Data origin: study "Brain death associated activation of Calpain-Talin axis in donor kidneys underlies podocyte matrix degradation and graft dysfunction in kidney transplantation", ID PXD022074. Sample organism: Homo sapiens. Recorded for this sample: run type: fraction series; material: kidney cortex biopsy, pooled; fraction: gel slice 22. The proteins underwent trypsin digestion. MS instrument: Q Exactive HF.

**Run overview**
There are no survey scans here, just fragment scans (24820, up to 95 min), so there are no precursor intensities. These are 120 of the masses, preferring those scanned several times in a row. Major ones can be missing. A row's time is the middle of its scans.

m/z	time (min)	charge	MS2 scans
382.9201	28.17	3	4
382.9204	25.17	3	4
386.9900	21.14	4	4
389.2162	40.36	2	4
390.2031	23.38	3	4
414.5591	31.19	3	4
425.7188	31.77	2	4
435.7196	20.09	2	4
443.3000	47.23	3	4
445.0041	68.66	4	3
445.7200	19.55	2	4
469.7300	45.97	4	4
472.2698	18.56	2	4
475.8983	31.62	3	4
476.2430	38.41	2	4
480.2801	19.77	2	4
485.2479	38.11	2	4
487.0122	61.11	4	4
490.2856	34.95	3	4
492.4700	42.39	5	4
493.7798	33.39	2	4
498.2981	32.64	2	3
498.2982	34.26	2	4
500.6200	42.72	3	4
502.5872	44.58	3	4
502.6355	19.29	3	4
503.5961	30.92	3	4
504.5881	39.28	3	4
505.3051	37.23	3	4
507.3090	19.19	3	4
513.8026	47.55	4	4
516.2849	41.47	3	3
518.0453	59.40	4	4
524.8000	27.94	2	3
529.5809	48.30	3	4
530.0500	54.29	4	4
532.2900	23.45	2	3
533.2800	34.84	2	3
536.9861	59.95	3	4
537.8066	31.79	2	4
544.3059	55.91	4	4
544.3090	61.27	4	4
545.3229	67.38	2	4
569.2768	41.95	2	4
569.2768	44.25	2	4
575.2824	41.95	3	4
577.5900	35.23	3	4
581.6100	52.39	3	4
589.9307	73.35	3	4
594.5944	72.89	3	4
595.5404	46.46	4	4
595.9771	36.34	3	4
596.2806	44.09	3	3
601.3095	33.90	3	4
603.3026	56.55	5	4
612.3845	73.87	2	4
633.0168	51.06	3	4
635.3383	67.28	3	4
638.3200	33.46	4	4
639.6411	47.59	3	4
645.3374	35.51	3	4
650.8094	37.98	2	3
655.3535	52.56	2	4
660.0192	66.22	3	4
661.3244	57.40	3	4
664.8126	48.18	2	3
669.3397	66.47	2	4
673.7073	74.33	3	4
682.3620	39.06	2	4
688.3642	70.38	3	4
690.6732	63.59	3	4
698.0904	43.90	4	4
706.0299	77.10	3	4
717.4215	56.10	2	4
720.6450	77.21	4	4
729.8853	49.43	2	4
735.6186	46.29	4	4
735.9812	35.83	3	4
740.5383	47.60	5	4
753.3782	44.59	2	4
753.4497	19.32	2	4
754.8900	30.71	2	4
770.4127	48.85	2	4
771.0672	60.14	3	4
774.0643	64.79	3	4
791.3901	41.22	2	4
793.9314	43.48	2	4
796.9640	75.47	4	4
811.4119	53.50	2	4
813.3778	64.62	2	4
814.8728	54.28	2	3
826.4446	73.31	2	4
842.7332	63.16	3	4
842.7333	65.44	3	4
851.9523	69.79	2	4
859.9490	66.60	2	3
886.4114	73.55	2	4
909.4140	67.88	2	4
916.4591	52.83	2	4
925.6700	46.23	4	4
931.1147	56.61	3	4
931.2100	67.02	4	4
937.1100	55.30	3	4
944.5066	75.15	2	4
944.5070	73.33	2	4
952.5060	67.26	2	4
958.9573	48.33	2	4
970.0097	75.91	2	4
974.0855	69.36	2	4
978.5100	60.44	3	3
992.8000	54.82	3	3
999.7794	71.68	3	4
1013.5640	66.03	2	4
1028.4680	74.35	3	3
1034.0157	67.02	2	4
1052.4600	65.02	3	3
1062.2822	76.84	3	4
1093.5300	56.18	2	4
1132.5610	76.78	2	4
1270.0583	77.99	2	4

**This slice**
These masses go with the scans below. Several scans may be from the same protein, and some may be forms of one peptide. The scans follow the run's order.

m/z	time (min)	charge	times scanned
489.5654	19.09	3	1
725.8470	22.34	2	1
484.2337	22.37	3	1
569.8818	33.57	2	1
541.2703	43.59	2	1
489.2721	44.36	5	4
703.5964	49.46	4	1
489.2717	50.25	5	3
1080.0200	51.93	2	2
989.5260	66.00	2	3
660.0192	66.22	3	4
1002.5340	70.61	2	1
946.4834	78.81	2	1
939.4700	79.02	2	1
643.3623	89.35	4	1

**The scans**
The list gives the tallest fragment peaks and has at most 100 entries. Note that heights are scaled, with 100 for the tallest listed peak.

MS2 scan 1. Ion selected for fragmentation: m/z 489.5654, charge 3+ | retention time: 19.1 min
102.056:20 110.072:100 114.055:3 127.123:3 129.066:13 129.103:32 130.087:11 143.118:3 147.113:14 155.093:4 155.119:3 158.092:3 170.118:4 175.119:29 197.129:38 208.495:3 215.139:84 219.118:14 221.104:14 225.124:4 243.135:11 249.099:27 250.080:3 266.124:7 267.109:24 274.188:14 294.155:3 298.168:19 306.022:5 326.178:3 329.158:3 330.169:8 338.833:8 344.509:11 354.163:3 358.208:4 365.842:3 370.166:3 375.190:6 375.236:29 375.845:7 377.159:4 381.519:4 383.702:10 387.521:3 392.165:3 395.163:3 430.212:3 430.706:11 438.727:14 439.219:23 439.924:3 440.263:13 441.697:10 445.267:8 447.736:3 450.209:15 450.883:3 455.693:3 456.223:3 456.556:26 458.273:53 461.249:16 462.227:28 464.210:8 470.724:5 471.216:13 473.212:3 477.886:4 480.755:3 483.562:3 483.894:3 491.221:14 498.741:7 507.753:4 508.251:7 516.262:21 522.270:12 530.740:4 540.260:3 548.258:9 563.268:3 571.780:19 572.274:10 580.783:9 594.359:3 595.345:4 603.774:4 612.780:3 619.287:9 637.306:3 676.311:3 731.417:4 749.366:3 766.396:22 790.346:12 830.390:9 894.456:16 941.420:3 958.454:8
Matched peaks: 175.119 y1 +R | 274.188 y2 +V | 375.236 y3 +T | 522.270 y4 +M[+15.9949] | 330.169 y5^2 +H | 830.390 y7 +GN | 958.454 y8 +Q | 548.258 y9^2 +H | 365.842 y9^3 | 612.780 y10^2 +E | 243.135 b2 +EI | 473.212 b8^2 | 158.092 y1-17 | 358.208 y3-17 | 458.273 y4-64 | 298.168 y5-64^2 | 766.396 y7-64 | 894.456 y8-64 | 941.420 y8-17 | 470.724 y8-18^2 | 471.216 y8-17^2 | 516.262 y9-64^2 | 580.783 y10-64^2 | 603.774 y10-18^2 | 225.124 b2-18 | 354.163 b3-18 | 491.221 b4-18 | 619.287 b5-18 | 676.311 b6-18 | 790.346 b7-18 | 464.210 b8-18^2 | 102.056 a1 | 215.139 a2 | 483.562 p-18^3 | 483.894 p-17^3 | 508.251 internal IEHQ | 110.072 Imm-H
Putative IDs:
1) EIEHQGNHM[+15.9949]TVR (very high, 99%)
Source protein: Retinol-binding protein 5 (RBP5, P82980)

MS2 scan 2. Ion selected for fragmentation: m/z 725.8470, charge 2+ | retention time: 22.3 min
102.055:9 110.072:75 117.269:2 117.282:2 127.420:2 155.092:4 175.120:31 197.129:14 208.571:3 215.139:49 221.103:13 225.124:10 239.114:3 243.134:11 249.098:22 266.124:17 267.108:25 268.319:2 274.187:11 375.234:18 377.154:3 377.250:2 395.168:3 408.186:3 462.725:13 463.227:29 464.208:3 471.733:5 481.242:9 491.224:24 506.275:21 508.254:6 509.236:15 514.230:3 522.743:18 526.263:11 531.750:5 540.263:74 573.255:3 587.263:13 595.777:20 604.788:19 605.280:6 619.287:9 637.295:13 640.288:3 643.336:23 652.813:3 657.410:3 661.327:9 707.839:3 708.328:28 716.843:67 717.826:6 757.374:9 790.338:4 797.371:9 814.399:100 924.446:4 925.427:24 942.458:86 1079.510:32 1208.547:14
Against scan 1, the neutral mass is about 15.99 Da lighter. The peaks in common include that scan's b2, y1, y2 and y3. Moved by the same mass, divided by the ion's charge: that scan's y4 to 506.275, y7 to 814.399, y8 to 942.458, y9^2 to 540.263, y10^2 to 604.788.
Matched peaks: 175.120 y1 +R | 274.187 y2 +V | 375.234 y3 +T | 506.275 y4 +M | 643.336 y5 +H | 757.374 y6 +N | 814.399 y7 +G | 942.458 y8 +Q | 471.733 y8^2 | 1079.510 y9 +H | 540.263 y9^2 | 1208.547 y10 +E | 604.788 y10^2 | 661.327 y11^2 +I | 243.134 b2 +EI | 509.236 b4 +EH | 637.295 b5 +Q | 797.371 y7-17 | 924.446 y8-18 | 925.427 y8-17 | 462.725 y8-18^2 | 531.750 y9-17^2 | 595.777 y10-18^2 | 652.813 y11-17^2 | 225.124 b2-18 | 491.224 b4-18 | 619.287 b5-18 | 464.208 b8-18^2 | 102.055 a1 | 215.139 a2 | 481.242 a4 | 716.843 p-18^2 | 239.114 internal EH-28 | 249.098 internal EH-18 | 266.124 internal HQ | 267.108 internal EH | 377.154 internal EHQ-18 | 395.168 internal EHQ | 508.254 internal IEHQ | 110.072 Imm-H
Putative IDs:
1) EIEHQGNHMTVR (very high, 99%)
Source protein: Retinol-binding protein 5 (RBP5, P82980)

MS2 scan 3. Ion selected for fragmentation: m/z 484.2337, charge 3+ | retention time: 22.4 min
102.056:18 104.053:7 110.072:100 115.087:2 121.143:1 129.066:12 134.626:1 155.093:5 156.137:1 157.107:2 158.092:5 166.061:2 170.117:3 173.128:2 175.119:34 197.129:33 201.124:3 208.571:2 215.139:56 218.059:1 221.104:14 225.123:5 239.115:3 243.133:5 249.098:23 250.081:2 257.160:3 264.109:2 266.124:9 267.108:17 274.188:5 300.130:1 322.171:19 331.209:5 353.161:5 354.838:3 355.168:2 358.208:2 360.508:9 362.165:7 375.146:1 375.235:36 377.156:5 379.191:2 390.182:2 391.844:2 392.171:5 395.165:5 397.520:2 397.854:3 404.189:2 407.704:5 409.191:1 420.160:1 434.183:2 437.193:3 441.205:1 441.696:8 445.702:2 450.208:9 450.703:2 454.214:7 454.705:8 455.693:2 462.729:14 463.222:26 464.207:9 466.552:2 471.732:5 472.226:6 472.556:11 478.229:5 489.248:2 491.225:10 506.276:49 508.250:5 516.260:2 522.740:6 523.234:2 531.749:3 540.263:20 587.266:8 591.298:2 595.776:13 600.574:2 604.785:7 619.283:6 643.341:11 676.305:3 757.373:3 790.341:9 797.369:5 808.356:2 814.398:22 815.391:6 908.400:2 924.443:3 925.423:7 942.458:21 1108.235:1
Same neutral mass as scan 2, at another charge and at about the same time. Shared peaks include that scan's y3, y4, y6, y7, y8, y8^2, y9^2 and y10^2.
Matched peaks: 175.119 y1 +R | 274.188 y2 +V | 375.235 y3 +T | 506.276 y4 +M | 322.171 y5^2 +H | 757.373 y6 +N | 379.191 y6^2 | 814.398 y7 +G | 407.704 y7^2 | 942.458 y8 +Q | 471.732 y8^2 | 540.263 y9^2 +H | 360.508 y9^3 | 604.785 y10^2 +E | 243.133 b2 +EI | 808.356 b7 | 157.107 y1-18 | 158.092 y1-17 | 257.160 y2-17 | 358.208 y3-17 | 489.248 y4-17 | 797.369 y7-17 | 924.443 y8-18 | 925.423 y8-17 | 462.729 y8-18^2 | 463.222 y8-17^2 | 531.749 y9-17^2 | 595.776 y10-18^2 | 225.123 b2-18 | 491.225 b4-18 | 619.283 b5-18 | 676.305 b6-18 | 790.341 b7-18 | 464.207 b8-18^2 | 102.056 a1 | 215.139 a2 | 478.229 p-18^3 | 173.128 internal TV-28 | 201.124 internal TV | 239.115 internal EH-28 | 249.098 internal EH-18 | 266.124 internal HQ | 267.108 internal EH | 300.130 internal QGN | 377.156 internal EHQ-18 | 395.165 internal EHQ | 437.193 internal HQGN | 508.250 internal IEHQ | 104.053 Imm-M | 110.072 Imm-H
Putative IDs:
1) EIEHQGNHMTVR (very high, 99%)
Source protein: Retinol-binding protein 5 (RBP5, P82980)

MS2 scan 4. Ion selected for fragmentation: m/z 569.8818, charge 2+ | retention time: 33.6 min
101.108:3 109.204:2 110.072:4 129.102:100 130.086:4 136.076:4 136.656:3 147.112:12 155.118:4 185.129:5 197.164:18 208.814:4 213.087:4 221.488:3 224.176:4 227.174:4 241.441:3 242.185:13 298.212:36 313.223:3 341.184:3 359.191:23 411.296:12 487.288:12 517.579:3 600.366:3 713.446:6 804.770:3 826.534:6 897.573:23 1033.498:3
Matched peaks: 147.112 y1 +K | 359.191 y3 +PD | 487.288 y4 +K | 600.366 y5 +L | 713.446 y6 +L | 826.534 y7 +L | 897.573 y8 +A | 242.185 b2 +KI | 313.223 b3 +A | 129.102 y1-18 | 130.086 y1-17 | 341.184 y3-18 | 224.176 b2-18 | 101.108 a1 | 298.212 internal IAL | 411.296 internal IALL
Putative IDs:
1) KIALLLKPDK (very high, 99%)
Source protein: Retinol-binding protein 5 (RBP5, P82980)

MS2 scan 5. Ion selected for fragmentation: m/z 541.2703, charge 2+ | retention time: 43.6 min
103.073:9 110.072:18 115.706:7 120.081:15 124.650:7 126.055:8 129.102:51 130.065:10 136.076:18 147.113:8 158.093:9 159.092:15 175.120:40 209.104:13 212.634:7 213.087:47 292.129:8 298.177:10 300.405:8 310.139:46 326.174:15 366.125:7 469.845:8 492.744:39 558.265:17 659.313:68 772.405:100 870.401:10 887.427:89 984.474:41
Matched peaks: 175.120 y1 +R | 558.265 y4 +GYY | 659.313 y5 +T | 772.405 y6 +L | 887.427 y7 +N[+0.9840] | 984.474 y8 +P | 492.744 y8^2 | 310.139 b3 +PPN[+0.9840] | 158.093 y1-17 | 870.401 y7-17 | 292.129 b3-18 | 213.087 internal PN[+0.9840] | 326.174 internal PN[+0.9840]L | 136.076 Imm-Y
Putative IDs:
1) PPN[+0.9840]LTGYYR (very high, 99%)
Source protein: Retinol-binding protein 5 (RBP5, P82980)

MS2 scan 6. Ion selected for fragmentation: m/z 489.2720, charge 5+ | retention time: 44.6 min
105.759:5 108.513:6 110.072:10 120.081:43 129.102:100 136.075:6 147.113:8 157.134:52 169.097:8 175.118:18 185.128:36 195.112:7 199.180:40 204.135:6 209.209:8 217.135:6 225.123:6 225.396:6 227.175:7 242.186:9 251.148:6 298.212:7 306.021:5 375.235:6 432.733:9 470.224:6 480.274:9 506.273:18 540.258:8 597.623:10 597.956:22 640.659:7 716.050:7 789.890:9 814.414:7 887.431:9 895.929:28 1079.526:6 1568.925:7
Against scan 2, the neutral mass is about 991.64 Da heavier. Shared peaks include that scan's y1, y3, y4, y9 and y9^2.
Matched peaks: 175.118 y1 +R | 375.235 y3 +TV | 506.273 y4 +M | 1079.526 y9 | 540.258 y9^2 | 789.890 y13^2 | 895.929 y15^2 +PD | 597.623 y15^3 | 185.128 b2 +IA | 298.212 b3 +L | 887.431 y15-17^2 | 157.134 a2 | 470.224 internal PDKE | 110.072 Imm-H
Putative IDs:
1) IALLLKPDKEIEHQGNHMTVR (high, 90%)
Source protein: Retinol-binding protein 5 (RBP5, P82980)

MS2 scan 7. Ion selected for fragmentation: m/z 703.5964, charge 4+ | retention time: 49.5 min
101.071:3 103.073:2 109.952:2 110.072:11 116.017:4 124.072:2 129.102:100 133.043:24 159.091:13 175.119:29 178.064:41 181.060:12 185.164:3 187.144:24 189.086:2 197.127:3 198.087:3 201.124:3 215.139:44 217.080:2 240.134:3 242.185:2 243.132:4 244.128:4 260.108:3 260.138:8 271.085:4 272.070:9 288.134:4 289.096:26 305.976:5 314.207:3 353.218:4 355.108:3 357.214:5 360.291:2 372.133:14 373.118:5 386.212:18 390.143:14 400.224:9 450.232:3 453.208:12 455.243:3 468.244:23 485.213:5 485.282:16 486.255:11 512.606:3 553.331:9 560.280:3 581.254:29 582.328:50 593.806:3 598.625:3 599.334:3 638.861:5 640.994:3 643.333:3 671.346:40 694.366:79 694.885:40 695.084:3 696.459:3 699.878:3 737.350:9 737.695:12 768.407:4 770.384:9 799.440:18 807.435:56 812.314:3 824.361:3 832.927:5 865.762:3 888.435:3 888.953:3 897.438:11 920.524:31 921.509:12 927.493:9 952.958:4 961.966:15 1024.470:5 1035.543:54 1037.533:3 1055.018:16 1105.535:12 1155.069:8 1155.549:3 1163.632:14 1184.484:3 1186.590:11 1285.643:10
Matched peaks: 175.119 y1 +R | 386.212 y3 +PN | 485.282 y4 +V | 671.346 y6 +GE | 799.440 y7 +K | 400.224 y7^2 | 927.493 y8 +Q | 1186.590 y10 +C[+57.0215]V | 593.806 y10^2 | 643.333 y11^2 +V | 699.878 y12^2 +L | 768.407 y13^2 +H | 512.606 y13^3 | 832.927 y14^2 +E | 897.438 y15^2 +E | 961.966 y16^2 +E | 1055.018 y17^2 +W | 1105.535 y18^2 +T | 737.350 y18^3 | 1155.069 y19^2 +V | 770.384 y19^3 | 289.096 b2 +C[+57.0215]Q | 390.143 b3 +T | 455.243 y8-18^2 | 888.435 y15-18^2 | 952.958 y16-18^2 | 271.085 b2-18 | 272.070 b2-17 | 372.133 b3-18 | 373.118 b3-17 | 485.213 b4-18 | 133.043 a1 | 314.207 internal TIV | 101.071 Imm-Q | 110.072 Imm-H | 159.091 Imm-W
Putative IDs:
1) C[+57.0215]QTIVTWEEEHLVC[+57.0215]VQKGEVPNR (very high, 99%)
Source protein: Retinol-binding protein 5 (RBP5, P82980)

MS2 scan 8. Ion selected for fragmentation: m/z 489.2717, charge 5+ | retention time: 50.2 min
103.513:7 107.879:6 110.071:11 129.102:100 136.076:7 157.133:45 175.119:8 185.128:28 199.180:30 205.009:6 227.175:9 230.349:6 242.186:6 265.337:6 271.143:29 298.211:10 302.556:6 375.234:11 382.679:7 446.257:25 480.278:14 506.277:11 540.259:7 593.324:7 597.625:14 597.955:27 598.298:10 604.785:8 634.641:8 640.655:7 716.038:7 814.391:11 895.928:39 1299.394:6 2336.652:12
Same precursor as scan 6, but 6 min later. Recurring here: scan 6's b2, b3, y1, y3, y4, y9^2, y15^2 and y15^3.
Matched peaks: 175.119 y1 +R | 375.234 y3 +TV | 506.277 y4 +M | 814.391 y7 +GNH | 540.259 y9^2 +HQ | 604.785 y10^2 +E | 895.928 y15^2 | 597.625 y15^3 | 185.128 b2 +IA | 298.211 b3 +L | 157.133 a2 | 110.071 Imm-H | 597.955 y15^3 isotope
Putative IDs:
1) IALLLKPDKEIEHQGNHMTVR (high, 90%)
Source protein: Retinol-binding protein 5 (RBP5, P82980)

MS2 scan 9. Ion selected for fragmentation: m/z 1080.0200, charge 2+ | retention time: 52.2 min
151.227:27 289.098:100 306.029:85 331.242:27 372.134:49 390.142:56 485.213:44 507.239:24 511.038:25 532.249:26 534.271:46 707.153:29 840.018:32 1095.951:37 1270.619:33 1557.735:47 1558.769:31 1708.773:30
Relative to scan 7, the neutral mass is about 652.33 Da lighter. The peaks in common include scan 7's b2 and b3. Shifted by that mass: scan 7's y10 to 534.271 (y4 here).
Matched peaks: 534.271 y4 | 1270.619 y10 | 1557.735 y12 +TW | 289.098 b2 +C[+57.0215]Q | 390.142 b3 +T | 372.134 b3-18 | 485.213 b4-18
Putative IDs:
1) C[+57.0215]QTIVTWEEEHLVC[+57.0215]VQK (high, 90%)
Source protein: Retinol-binding protein 5 (RBP5, P82980)

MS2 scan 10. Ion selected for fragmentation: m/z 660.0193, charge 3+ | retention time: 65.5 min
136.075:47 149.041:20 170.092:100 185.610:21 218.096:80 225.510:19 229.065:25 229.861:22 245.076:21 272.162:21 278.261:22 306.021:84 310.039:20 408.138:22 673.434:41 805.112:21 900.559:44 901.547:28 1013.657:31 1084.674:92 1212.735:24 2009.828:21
Matched peaks: 673.434 y6 | 900.559 y8 +NI | 1013.657 y9 +L | 1084.674 y10 +A | 1212.735 y11 +Q | 229.065 b2-17 | 218.096 a2 | 245.076 internal ED | 408.138 internal EDY | 136.075 Imm-Y
Putative IDs:
1) NMEDYLQALNISLAVRK (high, 90%)
Source protein: Retinol-binding protein 5 (RBP5, P82980)

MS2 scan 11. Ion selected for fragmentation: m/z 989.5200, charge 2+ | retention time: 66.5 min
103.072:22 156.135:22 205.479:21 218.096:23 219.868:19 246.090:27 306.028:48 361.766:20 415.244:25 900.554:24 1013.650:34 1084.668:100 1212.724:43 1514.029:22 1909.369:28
Same neutral mass as scan 10, in a different charge state. Shared peaks include scan 10's y8, y9, y10 and y11.
Matched peaks: 900.554 y8 | 1013.650 y9 +L | 1084.668 y10 +A | 1212.724 y11 +Q | 246.090 b2 +NM | 218.096 a2
Putative IDs:
1) NMEDYLQALNISLAVRK (high, 90%)
Source protein: Retinol-binding protein 5 (RBP5, P82980)

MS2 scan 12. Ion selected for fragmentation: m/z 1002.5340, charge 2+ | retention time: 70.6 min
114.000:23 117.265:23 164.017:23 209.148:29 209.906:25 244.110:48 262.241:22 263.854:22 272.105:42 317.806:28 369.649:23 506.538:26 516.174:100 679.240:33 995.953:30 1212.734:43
Matched peaks: 1212.734 y11 | 272.105 b2 +[+26.0157]-NM | 516.174 b4 +ED | 679.240 b5 +Y | 244.110 a2
Putative IDs:
1) [+26.0157]-NMEDYLQALNISLAVRK (very low, 35%)
Source protein: Retinol-binding protein 5 (RBP5, P82980), if the peptide is right

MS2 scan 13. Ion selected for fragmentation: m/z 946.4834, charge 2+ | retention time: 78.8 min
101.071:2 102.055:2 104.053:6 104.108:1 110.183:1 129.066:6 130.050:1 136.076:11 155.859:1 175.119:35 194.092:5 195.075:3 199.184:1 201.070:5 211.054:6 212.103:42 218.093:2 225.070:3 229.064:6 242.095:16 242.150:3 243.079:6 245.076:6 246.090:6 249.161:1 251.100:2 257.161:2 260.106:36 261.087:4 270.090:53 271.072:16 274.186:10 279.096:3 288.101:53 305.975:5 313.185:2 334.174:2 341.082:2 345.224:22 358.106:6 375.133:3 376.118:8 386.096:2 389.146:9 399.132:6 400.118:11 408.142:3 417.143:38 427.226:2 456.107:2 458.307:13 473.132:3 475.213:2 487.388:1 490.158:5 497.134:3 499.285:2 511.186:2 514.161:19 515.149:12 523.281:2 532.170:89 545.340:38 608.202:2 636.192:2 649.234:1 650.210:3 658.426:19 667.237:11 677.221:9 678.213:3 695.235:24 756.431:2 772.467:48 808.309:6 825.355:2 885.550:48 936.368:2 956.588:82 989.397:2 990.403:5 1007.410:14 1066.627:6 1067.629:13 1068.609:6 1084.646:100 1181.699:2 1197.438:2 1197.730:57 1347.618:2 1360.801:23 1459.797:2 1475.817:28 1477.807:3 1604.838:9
Matched peaks: 175.119 y1 +R | 274.186 y2 +V | 345.224 y3 +A | 458.307 y4 +L | 545.340 y5 +S | 658.426 y6 +I | 772.467 y7 +N | 885.550 y8 +L | 956.588 y9 +A | 1084.646 y10 +Q | 1197.730 y11 +L | 1360.801 y12 +Y | 1475.817 y13 +D | 288.101 b2 +[+26.0157]-NM[+15.9949] | 417.143 b3 +E | 532.170 b4 +D | 695.235 b5 +Y | 808.309 b6 +L | 936.368 b7 +Q | 1007.410 b8 +A | 1347.618 b11 +LNI | 257.161 y2-17 | 1066.627 y10-18 | 1067.629 y10-17 | 270.090 b2-18 | 271.072 b2-17 | 399.132 b3-18 | 400.118 b3-17 | 514.161 b4-18 | 515.149 b4-17 | 677.221 b5-18 | 678.213 b5-17 | 989.397 b8-18 | 260.106 a2 | 389.146 a3 | 667.237 a5 | 242.150 internal LQ | 245.076 internal ED | 251.100 internal DY-28 | 279.096 internal DY | 313.185 internal LQA | 408.142 internal EDY | 427.226 internal QALN | 101.071 Imm-Q | 102.055 Imm-E | 104.053 Imm-M | 136.076 Imm-Y
Putative IDs:
1) [+26.0157]-NM[+15.9949]EDYLQALNISLAVR (moderate, 75%)
Source protein: Retinol-binding protein 5 (RBP5, P82980), if the peptide is right

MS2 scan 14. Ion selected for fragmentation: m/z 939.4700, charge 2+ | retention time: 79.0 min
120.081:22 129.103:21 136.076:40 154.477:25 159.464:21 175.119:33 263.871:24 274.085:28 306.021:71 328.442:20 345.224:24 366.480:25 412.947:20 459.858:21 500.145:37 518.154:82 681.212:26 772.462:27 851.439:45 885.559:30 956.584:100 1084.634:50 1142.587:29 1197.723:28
Matched peaks: 175.119 y1 +R | 345.224 y3 +AV | 772.462 y7 | 885.559 y8 +L | 956.584 y9 +A | 1084.634 y10 +Q | 1197.723 y11 +L | 274.085 b2 +[+27.9949]-NM | 518.154 b4 +ED | 681.212 b5 +Y | 500.145 b4-18 | 136.076 Imm-Y
Putative IDs:
1) [+27.9949]-NMEDYLQALNISLAVR (high, 85%)
Source protein: Retinol-binding protein 5 (RBP5, P82980)

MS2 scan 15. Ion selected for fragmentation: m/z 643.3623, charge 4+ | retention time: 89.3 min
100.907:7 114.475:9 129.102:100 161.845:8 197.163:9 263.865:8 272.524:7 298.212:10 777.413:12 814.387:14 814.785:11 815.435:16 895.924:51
Matched peaks: 814.387 y7 | 895.924 y15^2 | 814.785 y21^3 | 298.212 internal IAL
Putative IDs:
1) KIALLLKPDKEIEHQGNHMTVR (low, 60%)
Source protein: Retinol-binding protein 5 (RBP5, P82980), if the peptide is right

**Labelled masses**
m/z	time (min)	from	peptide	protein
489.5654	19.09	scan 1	EIEHQGNHM[+15.9949]TVR	RBP5
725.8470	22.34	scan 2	EIEHQGNHMTVR	RBP5
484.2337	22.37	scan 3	EIEHQGNHMTVR	RBP5
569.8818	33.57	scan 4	KIALLLKPDK	RBP5
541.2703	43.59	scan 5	PPN[+0.9840]LTGYYR	RBP5
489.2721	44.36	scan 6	IALLLKPDKEIEHQGNHMTVR	RBP5
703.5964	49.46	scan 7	C[+57.0215]QTIVTWEEEHLVC[+57.0215]VQKGEVPNR	RBP5
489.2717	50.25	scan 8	IALLLKPDKEIEHQGNHMTVR	RBP5
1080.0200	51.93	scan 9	C[+57.0215]QTIVTWEEEHLVC[+57.0215]VQK	RBP5
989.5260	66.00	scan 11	NMEDYLQALNISLAVRK	RBP5
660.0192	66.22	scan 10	NMEDYLQALNISLAVRK	RBP5
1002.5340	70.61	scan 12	[+26.0157]-NMEDYLQALNISLAVRK (only a guess)	RBP5, if the peptide is right
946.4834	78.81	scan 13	[+26.0157]-NM[+15.9949]EDYLQALNISLAVR (uncertain)	RBP5, if the peptide is right
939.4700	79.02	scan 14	[+27.9949]-NMEDYLQALNISLAVR	RBP5
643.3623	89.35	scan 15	KIALLLKPDKEIEHQGNHMTVR (uncertain)	RBP5, if the peptide is right

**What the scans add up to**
- Scans 1, 2, 3, 4, 5, 6, 7, 8, 9, 10, 11 and 14: 8 peptides of Retinol-binding protein 5 (RBP5, P82980). These scans cover residues 2-10, 16-53 and 83-105 of its 135 residues. Scans 12, 13 and 15 may belong here too.